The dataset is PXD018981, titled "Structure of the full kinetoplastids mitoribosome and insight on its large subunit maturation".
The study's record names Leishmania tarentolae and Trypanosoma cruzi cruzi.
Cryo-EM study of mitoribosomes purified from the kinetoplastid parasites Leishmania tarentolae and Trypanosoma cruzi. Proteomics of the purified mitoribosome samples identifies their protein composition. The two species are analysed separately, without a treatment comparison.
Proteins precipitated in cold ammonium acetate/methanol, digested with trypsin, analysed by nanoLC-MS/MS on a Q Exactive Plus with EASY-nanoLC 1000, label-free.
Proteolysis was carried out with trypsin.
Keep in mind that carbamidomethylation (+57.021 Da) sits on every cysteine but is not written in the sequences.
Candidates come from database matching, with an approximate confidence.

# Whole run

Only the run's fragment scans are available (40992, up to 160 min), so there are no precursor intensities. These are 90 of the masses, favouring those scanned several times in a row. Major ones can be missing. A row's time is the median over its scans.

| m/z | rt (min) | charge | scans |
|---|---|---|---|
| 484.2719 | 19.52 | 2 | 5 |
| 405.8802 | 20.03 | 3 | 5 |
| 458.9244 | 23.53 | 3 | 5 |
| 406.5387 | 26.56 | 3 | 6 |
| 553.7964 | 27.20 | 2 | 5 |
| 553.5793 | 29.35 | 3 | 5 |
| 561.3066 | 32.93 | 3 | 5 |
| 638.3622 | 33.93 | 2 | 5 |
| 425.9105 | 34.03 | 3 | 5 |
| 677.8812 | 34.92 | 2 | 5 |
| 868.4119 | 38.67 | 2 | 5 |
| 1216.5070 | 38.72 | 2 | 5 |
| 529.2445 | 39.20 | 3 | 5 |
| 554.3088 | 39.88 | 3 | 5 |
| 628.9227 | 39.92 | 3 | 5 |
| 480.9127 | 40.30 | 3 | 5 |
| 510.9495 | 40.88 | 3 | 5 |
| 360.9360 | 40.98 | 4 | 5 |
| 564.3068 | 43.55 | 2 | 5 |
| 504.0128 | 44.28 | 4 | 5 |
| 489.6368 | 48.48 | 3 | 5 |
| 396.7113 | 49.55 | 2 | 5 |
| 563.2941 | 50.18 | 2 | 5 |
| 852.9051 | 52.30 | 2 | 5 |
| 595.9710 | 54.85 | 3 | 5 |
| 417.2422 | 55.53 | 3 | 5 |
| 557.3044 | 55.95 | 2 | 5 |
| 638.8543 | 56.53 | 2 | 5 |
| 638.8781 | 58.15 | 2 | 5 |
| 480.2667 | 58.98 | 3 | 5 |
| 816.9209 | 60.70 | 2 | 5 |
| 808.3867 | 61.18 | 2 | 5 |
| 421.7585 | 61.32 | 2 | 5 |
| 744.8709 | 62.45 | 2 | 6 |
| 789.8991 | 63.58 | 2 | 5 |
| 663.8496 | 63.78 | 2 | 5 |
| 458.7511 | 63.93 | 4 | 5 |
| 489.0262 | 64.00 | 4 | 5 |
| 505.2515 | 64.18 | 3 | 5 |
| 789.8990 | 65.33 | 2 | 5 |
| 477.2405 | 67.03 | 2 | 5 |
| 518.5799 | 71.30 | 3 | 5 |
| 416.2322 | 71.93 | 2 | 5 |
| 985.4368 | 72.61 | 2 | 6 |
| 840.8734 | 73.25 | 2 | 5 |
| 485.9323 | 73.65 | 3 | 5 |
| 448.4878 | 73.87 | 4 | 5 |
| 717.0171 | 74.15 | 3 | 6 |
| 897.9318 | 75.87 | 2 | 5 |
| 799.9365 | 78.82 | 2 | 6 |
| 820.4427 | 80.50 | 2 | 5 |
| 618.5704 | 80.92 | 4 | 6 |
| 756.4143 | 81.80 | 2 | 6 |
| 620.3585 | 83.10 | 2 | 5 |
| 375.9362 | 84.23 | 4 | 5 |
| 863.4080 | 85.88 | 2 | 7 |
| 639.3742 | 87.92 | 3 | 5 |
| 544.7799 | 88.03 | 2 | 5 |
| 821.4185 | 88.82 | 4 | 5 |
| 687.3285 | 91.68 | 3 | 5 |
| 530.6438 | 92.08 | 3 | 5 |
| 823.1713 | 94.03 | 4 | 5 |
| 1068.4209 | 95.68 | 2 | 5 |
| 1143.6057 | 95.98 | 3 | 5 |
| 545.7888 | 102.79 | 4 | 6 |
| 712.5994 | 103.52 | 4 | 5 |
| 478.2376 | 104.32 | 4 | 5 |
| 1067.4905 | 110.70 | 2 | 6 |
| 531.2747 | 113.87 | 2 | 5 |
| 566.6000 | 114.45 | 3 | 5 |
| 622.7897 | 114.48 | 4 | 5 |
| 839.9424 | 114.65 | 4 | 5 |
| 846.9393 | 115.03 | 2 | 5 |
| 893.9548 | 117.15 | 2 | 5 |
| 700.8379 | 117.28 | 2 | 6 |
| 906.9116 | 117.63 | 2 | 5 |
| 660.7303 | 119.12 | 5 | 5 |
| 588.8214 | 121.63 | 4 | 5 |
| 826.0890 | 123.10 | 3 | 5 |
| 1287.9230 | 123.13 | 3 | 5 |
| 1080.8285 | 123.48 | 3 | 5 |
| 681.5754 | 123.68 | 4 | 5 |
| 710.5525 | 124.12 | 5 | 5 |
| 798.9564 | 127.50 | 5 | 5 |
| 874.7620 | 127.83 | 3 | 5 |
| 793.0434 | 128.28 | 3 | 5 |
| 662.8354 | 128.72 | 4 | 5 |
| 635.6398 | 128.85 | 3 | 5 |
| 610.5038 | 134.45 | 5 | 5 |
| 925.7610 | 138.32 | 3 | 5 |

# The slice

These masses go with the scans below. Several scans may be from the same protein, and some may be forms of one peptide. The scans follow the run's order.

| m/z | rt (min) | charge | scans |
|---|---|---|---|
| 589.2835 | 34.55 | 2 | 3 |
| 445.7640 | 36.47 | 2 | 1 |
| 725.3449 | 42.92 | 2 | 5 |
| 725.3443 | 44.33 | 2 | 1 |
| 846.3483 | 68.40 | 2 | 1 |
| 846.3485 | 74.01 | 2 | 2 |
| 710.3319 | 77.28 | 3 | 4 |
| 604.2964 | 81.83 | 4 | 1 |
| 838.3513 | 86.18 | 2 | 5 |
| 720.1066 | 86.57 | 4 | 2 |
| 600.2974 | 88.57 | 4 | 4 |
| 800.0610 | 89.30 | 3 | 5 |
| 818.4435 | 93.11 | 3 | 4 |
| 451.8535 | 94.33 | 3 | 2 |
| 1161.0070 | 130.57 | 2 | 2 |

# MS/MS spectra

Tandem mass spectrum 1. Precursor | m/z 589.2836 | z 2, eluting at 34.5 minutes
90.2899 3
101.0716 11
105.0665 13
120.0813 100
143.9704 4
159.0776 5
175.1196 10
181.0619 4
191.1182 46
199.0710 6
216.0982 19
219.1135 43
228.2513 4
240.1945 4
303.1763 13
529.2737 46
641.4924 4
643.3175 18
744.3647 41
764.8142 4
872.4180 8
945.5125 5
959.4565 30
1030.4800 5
Peptide: FASQTNPEQR
Confidence: 0.99
Alternatives: -
Source protein: Uncharacterized protein (LtaPh_2209500, A0A640KGX4)
Fragment ions: 101.07 imm. Q, 120.08 imm. F, 159.08 internal AS, 175.12 y1+, 191.12 a2+, 216.10 internal SQ, 219.11 b2+, 303.18 y2+, 529.27 y4+, 643.32 y5+, 744.36 y6+, 872.42 y7+, 959.46 y8+

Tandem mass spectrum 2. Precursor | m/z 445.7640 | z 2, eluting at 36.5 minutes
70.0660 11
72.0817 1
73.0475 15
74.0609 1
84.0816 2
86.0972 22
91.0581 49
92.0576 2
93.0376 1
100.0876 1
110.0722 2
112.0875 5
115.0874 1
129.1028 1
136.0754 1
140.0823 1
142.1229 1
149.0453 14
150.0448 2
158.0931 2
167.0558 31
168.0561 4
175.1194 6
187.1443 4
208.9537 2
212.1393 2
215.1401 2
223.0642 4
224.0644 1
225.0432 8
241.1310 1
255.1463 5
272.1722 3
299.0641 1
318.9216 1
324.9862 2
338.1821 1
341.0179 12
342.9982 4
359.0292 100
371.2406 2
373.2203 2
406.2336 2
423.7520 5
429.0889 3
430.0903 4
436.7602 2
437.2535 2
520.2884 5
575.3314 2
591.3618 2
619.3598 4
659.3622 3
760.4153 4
Peptide: LTRFTPR
Confidence: 0.99
Alternatives: -
Source protein: Uncharacterized protein (LtaPh_2209500, A0A640KGX4)
Fragment ions: 70.07 imm. P, 74.06 imm. T, 86.10 imm. L/I, 112.09 imm. R-NH3, 158.09 y1-NH3+, 175.12 y1+, 187.14 a2+, 215.14 b2+, 255.15 y2-NH3+, 272.17 y2+, 371.24 b3+, 373.22 y3+, 436.76 precursor-H2O++, 437.25 precursor-NH3++, 520.29 y4+, 591.36 a5+, 619.36 b5+, 659.36 y5-NH3+, 760.42 y6-NH3+

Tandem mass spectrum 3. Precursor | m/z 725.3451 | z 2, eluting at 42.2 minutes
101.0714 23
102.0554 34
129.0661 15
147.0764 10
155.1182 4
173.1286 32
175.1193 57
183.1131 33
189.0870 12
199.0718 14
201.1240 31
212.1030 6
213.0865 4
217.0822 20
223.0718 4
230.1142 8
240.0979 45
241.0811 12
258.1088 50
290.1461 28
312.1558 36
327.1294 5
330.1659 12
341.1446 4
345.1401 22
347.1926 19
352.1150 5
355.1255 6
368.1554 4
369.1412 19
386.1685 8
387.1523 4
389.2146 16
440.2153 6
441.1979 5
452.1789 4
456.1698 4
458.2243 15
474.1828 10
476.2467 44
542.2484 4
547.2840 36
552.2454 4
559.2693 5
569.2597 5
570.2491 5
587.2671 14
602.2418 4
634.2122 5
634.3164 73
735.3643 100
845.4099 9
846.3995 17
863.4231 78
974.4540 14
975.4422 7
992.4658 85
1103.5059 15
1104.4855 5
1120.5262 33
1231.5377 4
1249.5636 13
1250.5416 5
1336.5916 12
Peptide: LSEQEQTSASVDR
Confidence: 0.99
Alternatives: -
Source protein: Uncharacterized protein (LtaPh_2209500, A0A640KGX4)
Fragment ions: 101.07 imm. Q, 102.06 imm. E, 173.13 a2+, 175.12 y1+, 183.11 b2-H2O+, 189.09 internal TS, 199.07 internal SE-H2O, 201.12 b2+, 212.10 internal QT-H2O, 217.08 internal SE, 230.11 internal QT, 240.10 internal EQ-H2O, 258.11 internal EQ, 290.15 y2+, 312.16 b3-H2O+, 327.13 internal SEQ-H2O, 330.17 b3+, 345.14 internal SEQ, 368.16 internal QEQ-H2O, 369.14 internal EQE-H2O, 386.17 internal QEQ, 387.15 internal EQE, 389.21 y3+, 440.22 b4-H2O+, 441.20 b4-NH3+, 458.22 b4+, 474.18 internal SEQE, 476.25 y4+, 547.28 y5+, 559.27 a5+, 569.26 b5-H2O+, 587.27 b5+, 634.32 y6+, 735.36 y7+, 845.41 y8-H2O+, 846.40 y8-NH3+, 863.42 y8+, 975.44 y9-NH3+, 992.47 y9+, 1103.51 y10-NH3+, 1120.53 y10+, 1249.56 y11+, 1336.59 y12+

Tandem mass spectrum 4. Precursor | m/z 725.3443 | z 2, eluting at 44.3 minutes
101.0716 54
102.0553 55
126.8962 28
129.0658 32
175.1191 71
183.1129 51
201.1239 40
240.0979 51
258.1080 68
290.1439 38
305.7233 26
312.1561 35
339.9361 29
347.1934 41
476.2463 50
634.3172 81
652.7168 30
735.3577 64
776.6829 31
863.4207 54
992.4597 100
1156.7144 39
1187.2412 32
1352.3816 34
Same precursor as scan 3, but 2 min later. The peaks in common include that scan's b2+, y1+, y2+, y4+, y6+, y7+, y8+ and y9+.
Peptide: LSEQEQTSASVDR
Confidence: 0.99
Alternatives: -
Source protein: Uncharacterized protein (LtaPh_2209500, A0A640KGX4)
Fragment ions: 101.07 imm. Q, 102.06 imm. E, 175.12 y1+, 183.11 b2-H2O+, 201.12 b2+, 240.10 internal EQ-H2O, 258.11 internal EQ, 290.14 y2+, 312.16 b3-H2O+, 476.25 y4+, 634.32 y6+, 735.36 y7+, 863.42 y8+, 992.46 y9+

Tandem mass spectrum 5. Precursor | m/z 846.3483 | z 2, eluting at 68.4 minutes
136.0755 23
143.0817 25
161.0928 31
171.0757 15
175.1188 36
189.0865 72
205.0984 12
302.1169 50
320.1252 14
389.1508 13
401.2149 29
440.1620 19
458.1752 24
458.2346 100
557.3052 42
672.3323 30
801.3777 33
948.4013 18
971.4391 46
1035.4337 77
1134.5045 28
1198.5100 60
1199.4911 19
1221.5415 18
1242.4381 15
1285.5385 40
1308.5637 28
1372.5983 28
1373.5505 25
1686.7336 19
Peptide: STMSSYSM[Oxidation]EDVGPER
Confidence: 0.99
Alternatives: -
Source protein: Uncharacterized protein (LtaPh_2209500, A0A640KGX4)
Fragment ions: 136.08 imm. Y, 161.09 a2+, 171.08 b2-H2O+, 175.12 y1+, 189.09 b2+, 302.12 b3-H2O+, 320.13 b3+, 389.15 b4-H2O+, 401.21 y3+, 458.23 y4+, 557.31 y5+, 672.33 y6+, 801.38 y7+, 948.40 y8+, 971.44 y9-CH4SO+, 1035.43 y9+, 1134.50 y10-CH4SO+, 1198.51 y10+, 1221.54 y11-CH4SO+, 1285.54 y11+, 1308.56 y12-CH4SO+

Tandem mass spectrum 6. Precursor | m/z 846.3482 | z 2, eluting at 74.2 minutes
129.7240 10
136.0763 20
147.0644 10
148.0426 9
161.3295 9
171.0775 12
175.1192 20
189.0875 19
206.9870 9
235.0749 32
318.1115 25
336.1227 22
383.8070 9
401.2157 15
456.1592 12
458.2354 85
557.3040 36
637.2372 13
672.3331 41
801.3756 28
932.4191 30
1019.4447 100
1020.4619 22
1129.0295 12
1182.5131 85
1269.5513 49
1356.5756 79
The same precursor as scan 5, but 6 min later. A modification may sit on another residue here, which would move the fragments between the two sites. The peaks in common include that scan's b2+, y1+, y3+, y4+, y5+, y6+ and y7+.
Peptide: STM[Oxidation]SSYSMEDVGPER
Confidence: 0.99
Alternatives: -
Source protein: Uncharacterized protein (LtaPh_2209500, A0A640KGX4)
Fragment ions: 136.08 imm. Y, 171.08 b2-H2O+, 175.12 y1+, 189.09 b2+, 235.07 internal M[Oxidation]S, 318.11 b3-H2O+, 336.12 b3+, 401.22 y3+, 458.24 y4+, 557.30 y5+, 672.33 y6+, 801.38 y7+, 932.42 y8+, 1019.44 y9+, 1182.51 y10+, 1269.55 y11+, 1356.58 y12+

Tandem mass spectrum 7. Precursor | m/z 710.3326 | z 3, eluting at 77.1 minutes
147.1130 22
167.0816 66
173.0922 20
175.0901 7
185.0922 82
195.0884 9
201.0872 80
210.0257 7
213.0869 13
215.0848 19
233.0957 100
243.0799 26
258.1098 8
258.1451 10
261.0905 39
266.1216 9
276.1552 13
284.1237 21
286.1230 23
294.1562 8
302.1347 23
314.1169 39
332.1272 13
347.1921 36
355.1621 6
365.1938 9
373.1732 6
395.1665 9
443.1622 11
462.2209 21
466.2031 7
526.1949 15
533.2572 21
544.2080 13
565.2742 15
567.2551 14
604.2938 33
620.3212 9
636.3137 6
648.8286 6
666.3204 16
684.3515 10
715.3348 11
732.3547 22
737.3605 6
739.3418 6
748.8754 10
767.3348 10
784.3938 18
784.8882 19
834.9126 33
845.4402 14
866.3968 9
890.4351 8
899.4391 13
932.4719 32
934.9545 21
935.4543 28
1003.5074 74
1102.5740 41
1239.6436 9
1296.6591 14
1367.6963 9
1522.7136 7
Peptide: EMAETAEAGHVASLQAADAEK
Confidence: 0.99
Alternatives: -
Source protein: Uncharacterized protein (LtaPh_2209500, A0A640KGX4)
Fragment ions: 147.11 y1+, 173.09 internal TA, 195.09 internal GH, 201.09 internal AE, 233.10 a2+, 243.08 b2-H2O+, 258.11 internal EAG, 258.15 y2-H2O+, 261.09 b2+, 276.16 y2+, 284.12 internal AET-H2O, 294.16 internal GHV, 302.13 internal AET, 314.12 b3-H2O+, 332.13 b3+, 347.19 y3+, 365.19 internal AGHV, 373.17 internal AETA, 395.17 internal EAGH, 443.16 b4-H2O+, 462.22 y4+, 533.26 y5+, 544.21 b5-H2O+, 604.29 y6+, 620.32 y12++, 648.83 y13++, 684.35 y14++, 715.33 y7-NH3+, 732.35 y7+, 748.88 y15++, 784.39 y16++, 834.91 y17++, 845.44 y8+, 890.44 y18-H2O++, 899.44 y18++, 932.47 y9+, 934.95 y19++, 935.45 y19++ M+1, 1003.51 y10+, 1102.57 y11+, 1239.64 y12+, 1296.66 y13+, 1367.70 y14+

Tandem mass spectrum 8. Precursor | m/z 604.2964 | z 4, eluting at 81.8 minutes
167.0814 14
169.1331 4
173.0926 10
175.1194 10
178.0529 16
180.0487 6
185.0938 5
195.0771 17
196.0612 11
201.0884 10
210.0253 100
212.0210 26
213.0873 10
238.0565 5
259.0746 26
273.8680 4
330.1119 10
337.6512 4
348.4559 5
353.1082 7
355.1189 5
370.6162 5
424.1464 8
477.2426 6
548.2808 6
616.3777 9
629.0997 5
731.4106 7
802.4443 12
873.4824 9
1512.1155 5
Peptide: EM[Oxidation]AETAEAGHVASLQAADAEKLR
Confidence: 0.60
Alternatives: -
Source protein: Uncharacterized protein (LtaPh_2209500, A0A640KGX4), if the peptide is right
Fragment ions: 175.12 y1+, 213.09 b2-CH4SO+, 259.07 b2-H2O+, 330.11 b3-H2O+, 616.38 y5+, 731.41 y6+, 802.44 y7+, 873.48 y8+

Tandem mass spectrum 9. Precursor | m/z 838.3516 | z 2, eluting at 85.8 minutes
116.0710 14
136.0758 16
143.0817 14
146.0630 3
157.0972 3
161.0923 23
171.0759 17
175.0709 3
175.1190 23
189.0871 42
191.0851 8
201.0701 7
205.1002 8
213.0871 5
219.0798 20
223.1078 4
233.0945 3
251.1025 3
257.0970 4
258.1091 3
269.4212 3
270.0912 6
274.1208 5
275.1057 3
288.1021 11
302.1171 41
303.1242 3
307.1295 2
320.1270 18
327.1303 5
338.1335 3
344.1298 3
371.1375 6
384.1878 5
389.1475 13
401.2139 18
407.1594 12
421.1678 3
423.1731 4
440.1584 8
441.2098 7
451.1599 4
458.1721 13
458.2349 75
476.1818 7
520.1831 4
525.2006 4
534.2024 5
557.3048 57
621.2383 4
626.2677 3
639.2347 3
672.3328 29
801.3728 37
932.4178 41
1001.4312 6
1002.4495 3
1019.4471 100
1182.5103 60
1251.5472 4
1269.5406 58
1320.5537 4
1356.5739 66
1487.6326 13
Relative to scan 6, the neutral mass is about 15.99 Da lighter. Shared peaks include that scan's y5+, y6+, y7+, y8+, y9+, y10+, y11+ and y12+. Shifted by that mass: that scan's b3+ to 320.13.
Peptide: STMSSYSMEDVGPER
Confidence: 0.99
Alternatives: -
Source protein: Uncharacterized protein (LtaPh_2209500, A0A640KGX4)
Fragment ions: 136.08 imm. Y, 157.10 internal VG, 161.09 a2+, 171.08 b2-H2O+, 175.07 internal SS, 175.12 y1+, 189.09 b2+, 191.09 internal MS-CO, 201.07 internal MS-H2O, 205.10 internal TM-CO, 219.08 internal MS, 223.11 internal SY-CO, 233.09 internal TM, 251.10 internal SY, 302.12 b3-H2O+, 320.13 b3+, 338.13 internal SSY, 384.19 y3-NH3+, 389.15 b4-H2O+, 401.21 y3+, 407.16 b4+, 441.21 y4-NH3+, 458.23 y4+, 476.18 b5-H2O+, 557.30 y5+, 626.27 y11-H2O++, 672.33 y6+, 801.37 y7+, 932.42 y8+, 1001.43 y9-H2O+, 1019.45 y9+, 1182.51 y10+, 1269.54 y11+, 1356.57 y12+

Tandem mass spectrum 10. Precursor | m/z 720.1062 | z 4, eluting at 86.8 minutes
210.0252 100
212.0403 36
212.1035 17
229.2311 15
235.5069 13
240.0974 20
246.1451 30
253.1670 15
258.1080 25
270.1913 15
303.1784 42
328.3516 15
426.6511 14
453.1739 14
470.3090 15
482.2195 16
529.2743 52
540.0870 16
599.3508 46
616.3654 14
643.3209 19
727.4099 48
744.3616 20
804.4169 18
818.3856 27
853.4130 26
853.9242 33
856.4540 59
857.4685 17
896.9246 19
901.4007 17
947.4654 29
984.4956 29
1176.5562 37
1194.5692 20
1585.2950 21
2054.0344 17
Against scan 1, this peptide measures about 1699.84 Da heavier. The peaks in common include scan 1's y2+, y4+, y5+ and y6+.
Peptide: LRLSEQEQTSASVDRFASQTNPEQR
Confidence: 0.99
Alternatives: -
Source protein: Uncharacterized protein (LtaPh_2209500, A0A640KGX4)
Fragment ions: 212.10 internal NP, 240.10 internal EQ-H2O, 253.17 b2-NH3+, 258.11 internal EQ, 270.19 b2+, 303.18 y2+, 470.31 b4+, 529.27 y4+, 599.35 b5+, 643.32 y5+, 727.41 b6+, 744.36 y6+, 853.41 y15++, 856.45 b7+, 896.92 y16++, 947.47 y17++, 984.50 b8+

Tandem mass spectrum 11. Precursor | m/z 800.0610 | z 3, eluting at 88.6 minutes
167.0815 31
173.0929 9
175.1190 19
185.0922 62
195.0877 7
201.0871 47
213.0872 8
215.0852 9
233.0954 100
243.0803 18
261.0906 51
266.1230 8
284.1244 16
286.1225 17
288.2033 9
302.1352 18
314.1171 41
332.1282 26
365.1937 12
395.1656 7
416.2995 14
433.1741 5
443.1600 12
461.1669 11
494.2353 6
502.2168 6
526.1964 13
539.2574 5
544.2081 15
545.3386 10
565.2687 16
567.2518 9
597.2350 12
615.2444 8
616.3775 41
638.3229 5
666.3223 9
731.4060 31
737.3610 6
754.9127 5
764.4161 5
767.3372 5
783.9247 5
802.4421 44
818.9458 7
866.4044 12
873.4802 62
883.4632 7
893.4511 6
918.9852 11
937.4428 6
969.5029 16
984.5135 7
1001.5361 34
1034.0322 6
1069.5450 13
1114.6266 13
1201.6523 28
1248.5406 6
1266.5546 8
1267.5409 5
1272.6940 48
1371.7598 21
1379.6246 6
Against scan 7, the neutral mass is about 269.19 Da heavier. Recurring here: scan 7's b2+ and b3+. Moved by the same mass: scan 7's y1+ to 416.30 (y3+ here), y2+ to 545.34 (y4+ here), y3+ to 616.38 (y5+ here), y4+ to 731.41 (y6+ here), y5+ to 802.44 (y7+ here).
Peptide: EMAETAEAGHVASLQAADAEKLR
Confidence: 0.99
Alternatives: -
Source protein: Uncharacterized protein (LtaPh_2209500, A0A640KGX4)
Fragment ions: 173.09 internal TA, 175.12 y1+, 195.09 internal GH, 201.09 internal AE, 233.10 a2+, 243.08 b2-H2O+, 261.09 b2+, 266.12 internal AGH, 284.12 internal AET-H2O, 288.20 y2+, 302.14 internal AET, 314.12 b3-H2O+, 332.13 b3+, 365.19 internal AGHV, 395.17 internal EAGH, 416.30 y3+, 433.17 a4+, 443.16 b4-H2O+, 461.17 b4+, 544.21 b5-H2O+, 545.34 y4+, 615.24 b6-H2O+, 616.38 y5+, 731.41 y6+, 754.91 y14++, 802.44 y7+, 818.95 y16++, 873.48 y8+, 883.46 y17++, 918.99 y18++, 969.50 y19++, 984.51 y9-NH3+, 1001.54 y9+, 1034.03 y20++, 1069.55 y21++, 1114.63 y10+, 1201.65 y11+, 1266.55 b13-H2O+, 1272.69 y12+, 1371.76 y13+, 1379.62 b14-H2O+

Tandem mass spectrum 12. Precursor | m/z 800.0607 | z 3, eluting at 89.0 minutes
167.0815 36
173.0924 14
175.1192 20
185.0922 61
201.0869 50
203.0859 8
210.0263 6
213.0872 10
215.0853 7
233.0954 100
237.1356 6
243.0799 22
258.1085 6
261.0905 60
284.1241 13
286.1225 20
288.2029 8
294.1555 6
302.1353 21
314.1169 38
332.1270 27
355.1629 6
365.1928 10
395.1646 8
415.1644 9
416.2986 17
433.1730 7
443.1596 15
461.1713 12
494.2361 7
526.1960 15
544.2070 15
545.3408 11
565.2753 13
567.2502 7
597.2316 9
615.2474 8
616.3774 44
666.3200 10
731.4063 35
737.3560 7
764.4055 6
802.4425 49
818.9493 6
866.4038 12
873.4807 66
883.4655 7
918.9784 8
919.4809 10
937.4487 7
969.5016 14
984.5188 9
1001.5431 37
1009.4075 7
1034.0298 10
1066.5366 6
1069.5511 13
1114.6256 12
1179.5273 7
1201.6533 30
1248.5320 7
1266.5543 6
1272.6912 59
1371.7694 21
Same precursor as scan 11 and at about the same time. The peaks in common include that scan's y12+, y13+, y16++, y17++, y18++, y19++, y20++ and y21++.
Peptide: EMAETAEAGHVASLQAADAEKLR
Confidence: 0.99
Alternatives: -
Source protein: Uncharacterized protein (LtaPh_2209500, A0A640KGX4)
Fragment ions: 173.09 internal TA, 175.12 y1+, 201.09 internal AE, 203.09 internal MA, 233.10 a2+, 237.14 internal HV, 243.08 b2-H2O+, 258.11 internal EAG, 261.09 b2+, 284.12 internal AET-H2O, 288.20 y2+, 294.16 internal GHV, 302.14 internal AET, 314.12 b3-H2O+, 332.13 b3+, 365.19 internal AGHV, 416.30 y3+, 433.17 a4+, 443.16 b4-H2O+, 461.17 b4+, 544.21 b5-H2O+, 545.34 y4+, 615.25 b6-H2O+, 616.38 y5+, 731.41 y6+, 802.44 y7+, 818.95 y16++, 873.48 y8+, 883.47 y17++, 918.98 y18++, 919.48 y18++ M+1, 969.50 y19++, 984.52 y9-NH3+, 1001.54 y9+, 1009.41 b10-H2O+, 1034.03 y20++, 1069.55 y21++, 1114.63 y10+, 1201.65 y11+, 1266.55 b13-H2O+, 1272.69 y12+, 1371.77 y13+

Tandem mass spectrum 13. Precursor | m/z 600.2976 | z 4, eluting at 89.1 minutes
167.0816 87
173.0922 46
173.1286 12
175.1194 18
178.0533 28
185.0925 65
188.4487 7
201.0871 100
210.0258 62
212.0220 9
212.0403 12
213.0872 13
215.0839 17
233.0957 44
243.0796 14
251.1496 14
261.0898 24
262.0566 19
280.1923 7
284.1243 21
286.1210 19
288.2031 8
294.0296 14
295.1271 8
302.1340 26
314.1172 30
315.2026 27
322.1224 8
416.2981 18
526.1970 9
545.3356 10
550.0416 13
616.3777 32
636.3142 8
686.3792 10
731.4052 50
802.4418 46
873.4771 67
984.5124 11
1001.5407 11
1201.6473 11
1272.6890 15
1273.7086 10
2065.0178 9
The same neutral mass as scan 11, at another charge and at about the same time. The peaks in common include scan 11's y4+, y5+, y6+, y7+, y8+, y9+, y11+ and y12+.
Peptide: EMAETAEAGHVASLQAADAEKLR
Confidence: 0.99
Alternatives: -
Source protein: Uncharacterized protein (LtaPh_2209500, A0A640KGX4)
Fragment ions: 175.12 y1+, 233.10 a2+, 243.08 b2-H2O+, 261.09 b2+, 284.12 internal AET-H2O, 288.20 y2+, 302.13 internal AET, 314.12 b3-H2O+, 416.30 y3+, 545.34 y4+, 616.38 y5+, 686.38 y13++, 731.41 y6+, 802.44 y7+, 873.48 y8+, 984.51 y9-NH3+, 1001.54 y9+, 1201.65 y11+, 1272.69 y12+

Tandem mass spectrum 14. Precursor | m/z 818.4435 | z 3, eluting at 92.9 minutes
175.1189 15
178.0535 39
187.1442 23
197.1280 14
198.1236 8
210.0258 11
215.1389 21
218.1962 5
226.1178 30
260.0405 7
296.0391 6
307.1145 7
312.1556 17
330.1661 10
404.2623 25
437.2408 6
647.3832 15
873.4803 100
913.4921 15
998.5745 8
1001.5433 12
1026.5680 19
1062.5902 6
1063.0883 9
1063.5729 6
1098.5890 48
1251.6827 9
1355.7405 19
Peptide: GLSAVAIGSVPGGAAFFVGYDLTKR
Confidence: 0.25
Alternatives: -
Source protein: Putative mitochondrial carrier protein (C3747_2g533, A0A2V2XL55, Trypanosoma cruzi), if the peptide is right
Fragment ions: 175.12 y1+, 312.16 internal DLT-H2O, 330.17 internal DLT, 404.26 y3+, 1063.09 y21++, 1098.59 y9+, 1355.74 b16+

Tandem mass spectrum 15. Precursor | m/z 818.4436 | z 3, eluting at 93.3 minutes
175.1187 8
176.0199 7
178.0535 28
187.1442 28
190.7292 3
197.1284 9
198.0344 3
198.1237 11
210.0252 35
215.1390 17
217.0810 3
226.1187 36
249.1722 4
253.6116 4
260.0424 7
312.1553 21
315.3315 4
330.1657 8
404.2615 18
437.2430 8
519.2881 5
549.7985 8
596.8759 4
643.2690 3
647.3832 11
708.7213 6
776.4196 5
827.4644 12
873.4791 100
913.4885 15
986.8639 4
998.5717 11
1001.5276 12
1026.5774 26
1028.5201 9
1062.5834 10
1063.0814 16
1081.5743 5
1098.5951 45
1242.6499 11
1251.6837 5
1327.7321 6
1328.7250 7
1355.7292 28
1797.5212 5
Peptide: not identified

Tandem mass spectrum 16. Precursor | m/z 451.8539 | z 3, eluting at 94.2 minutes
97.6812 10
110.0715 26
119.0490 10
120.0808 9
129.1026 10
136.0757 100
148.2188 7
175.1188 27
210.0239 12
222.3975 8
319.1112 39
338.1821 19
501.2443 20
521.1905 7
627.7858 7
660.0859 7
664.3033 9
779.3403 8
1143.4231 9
Peptide: no reliable match

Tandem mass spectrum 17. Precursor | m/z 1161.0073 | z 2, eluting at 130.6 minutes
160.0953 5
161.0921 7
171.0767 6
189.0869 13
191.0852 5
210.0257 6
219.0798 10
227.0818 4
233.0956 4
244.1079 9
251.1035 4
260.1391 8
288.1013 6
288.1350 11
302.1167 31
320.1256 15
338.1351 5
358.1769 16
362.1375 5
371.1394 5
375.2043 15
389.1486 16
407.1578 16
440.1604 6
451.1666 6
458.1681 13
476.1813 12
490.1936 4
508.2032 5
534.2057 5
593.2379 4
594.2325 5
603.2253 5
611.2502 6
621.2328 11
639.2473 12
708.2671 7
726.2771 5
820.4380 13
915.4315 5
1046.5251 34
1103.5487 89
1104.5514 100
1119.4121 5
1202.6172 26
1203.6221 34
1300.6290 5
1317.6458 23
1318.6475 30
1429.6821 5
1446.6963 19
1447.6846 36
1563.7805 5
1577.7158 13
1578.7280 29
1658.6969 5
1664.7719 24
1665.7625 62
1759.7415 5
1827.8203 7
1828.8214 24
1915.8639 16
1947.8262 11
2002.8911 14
Relative to scan 9, this peptide measures about 645.31 Da heavier. Recurring here: that scan's b2+, b3+ and b4+. Shifted by that mass: that scan's y1+ to 820.44 (y7+ here), y3+ to 1046.53 (y9+ here), y4+ to 1103.55 (y10+ here), y5+ to 1202.62 (y11+ here), y6+ to 1317.65 (y12+ here).
Peptide: STMSSYSMEDVGPERTSTWGL
Confidence: 0.99
Alternatives: -
Source protein: Uncharacterized protein (LtaPh_2209500, A0A640KGX4)
Fragment ions: 161.09 a2+, 171.08 b2-H2O+, 189.09 b2+, 191.09 internal MS-CO, 219.08 internal MS, 233.10 internal TM, 244.11 internal WG, 251.10 internal SY, 260.14 internal TW-CO, 288.14 internal TW, 302.12 b3-H2O+, 320.13 b3+, 338.14 internal SSY, 375.20 y3+, 389.15 b4-H2O+, 407.16 b4+, 476.18 b5-H2O+, 639.25 b6-H2O+, 726.28 b7-H2O+, 820.44 y7+, 1046.53 y9+, 1103.55 y10+, 1104.55 y10+ M+1, 1119.41 b10+, 1202.62 y11+, 1203.62 y11+ M+1, 1300.63 y12-NH3+, 1317.65 y12+, 1318.65 y12+ M+1, 1429.68 y13-NH3+, 1446.70 y13+, 1577.72 y14+, 1664.77 y15+, 1827.82 y16+

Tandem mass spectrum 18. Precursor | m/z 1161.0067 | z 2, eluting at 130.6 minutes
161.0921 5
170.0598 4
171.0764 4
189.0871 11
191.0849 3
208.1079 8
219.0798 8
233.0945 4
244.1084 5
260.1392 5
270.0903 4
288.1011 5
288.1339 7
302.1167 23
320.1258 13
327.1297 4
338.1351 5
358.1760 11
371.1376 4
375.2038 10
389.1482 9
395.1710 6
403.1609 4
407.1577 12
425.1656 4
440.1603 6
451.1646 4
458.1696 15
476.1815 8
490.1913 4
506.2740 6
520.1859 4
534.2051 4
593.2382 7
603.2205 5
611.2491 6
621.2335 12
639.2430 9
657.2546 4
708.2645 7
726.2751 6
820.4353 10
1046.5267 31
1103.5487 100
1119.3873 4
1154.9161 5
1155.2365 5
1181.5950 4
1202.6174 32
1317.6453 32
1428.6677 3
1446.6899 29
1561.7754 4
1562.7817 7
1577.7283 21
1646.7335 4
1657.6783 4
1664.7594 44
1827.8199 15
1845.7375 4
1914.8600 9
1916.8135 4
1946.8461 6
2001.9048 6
Same precursor as scan 17 and at about the same time. Shared peaks include that scan's y9+, y10+, y11+, y12+, y13+, y14+, y15+ and y16+.
Peptide: STMSSYSMEDVGPERTSTWGL
Confidence: 0.99
Alternatives: -
Source protein: Uncharacterized protein (LtaPh_2209500, A0A640KGX4)
Fragment ions: 161.09 a2+, 171.08 b2-H2O+, 189.09 b2+, 191.08 internal MS-CO, 219.08 internal MS, 233.09 internal TM, 244.11 internal WG, 260.14 internal TW-CO, 288.13 internal TW, 302.12 b3-H2O+, 320.13 b3+, 338.14 internal SSY, 375.20 y3+, 389.15 b4-H2O+, 407.16 b4+, 425.17 internal SSYS, 476.18 b5-H2O+, 639.24 b6-H2O+, 657.25 b6+, 726.28 b7-H2O+, 820.44 y7+, 1046.53 y9+, 1103.55 y10+, 1119.39 b10+, 1202.62 y11+, 1317.65 y12+, 1428.67 y13-H2O+, 1446.69 y13+, 1577.73 y14+, 1646.73 y15-H2O+, 1657.68 b15+, 1664.76 y15+, 1827.82 y16+, 1914.86 y17+, 2001.90 y18+

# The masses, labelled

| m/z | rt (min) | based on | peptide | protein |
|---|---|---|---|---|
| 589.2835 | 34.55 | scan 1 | FASQTNPEQR | Uncharacterized protein (A0A640KGX4) |
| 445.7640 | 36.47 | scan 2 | LTRFTPR | Uncharacterized protein (A0A640KGX4) |
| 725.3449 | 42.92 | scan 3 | LSEQEQTSASVDR | Uncharacterized protein (A0A640KGX4) |
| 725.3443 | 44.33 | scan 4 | LSEQEQTSASVDR | Uncharacterized protein (A0A640KGX4) |
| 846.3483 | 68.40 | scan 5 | STMSSYSM[Oxidation]EDVGPER | Uncharacterized protein (A0A640KGX4) |
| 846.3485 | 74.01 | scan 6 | STM[Oxidation]SSYSMEDVGPER | Uncharacterized protein (A0A640KGX4) |
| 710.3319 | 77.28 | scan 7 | EMAETAEAGHVASLQAADAEK | Uncharacterized protein (A0A640KGX4) |
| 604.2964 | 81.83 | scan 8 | EM[Oxidation]AETAEAGHVASLQAADAEKLR (uncertain) | Uncharacterized protein (A0A640KGX4), if the peptide is right |
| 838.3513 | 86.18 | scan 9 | STMSSYSMEDVGPER | Uncharacterized protein (A0A640KGX4) |
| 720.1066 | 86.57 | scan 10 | LRLSEQEQTSASVDRFASQTNPEQR | Uncharacterized protein (A0A640KGX4) |
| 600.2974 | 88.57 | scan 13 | EMAETAEAGHVASLQAADAEKLR | Uncharacterized protein (A0A640KGX4) |
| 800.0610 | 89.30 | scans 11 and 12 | EMAETAEAGHVASLQAADAEKLR | Uncharacterized protein (A0A640KGX4) |
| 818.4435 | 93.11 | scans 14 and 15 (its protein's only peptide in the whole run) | GLSAVAIGSVPGGAAFFVGYDLTKR (only a guess) | Putative mitochondrial carrier protein (A0A2V2XL55), if the peptide is right (rests on one peptide) |
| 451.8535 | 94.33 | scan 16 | not assigned | - |
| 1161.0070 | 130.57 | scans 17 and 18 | STMSSYSMEDVGPERTSTWGL | Uncharacterized protein (A0A640KGX4) |

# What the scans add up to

- Scans 1, 2, 3, 4, 5, 6, 7, 9, 10, 11, 12, 13, 17 and 18: 8 peptides of Uncharacterized protein (LtaPh_2209500, A0A640KGX4). These scans cover residues 1141-1214 of its 1214 residues. Scan 8 may belong here too.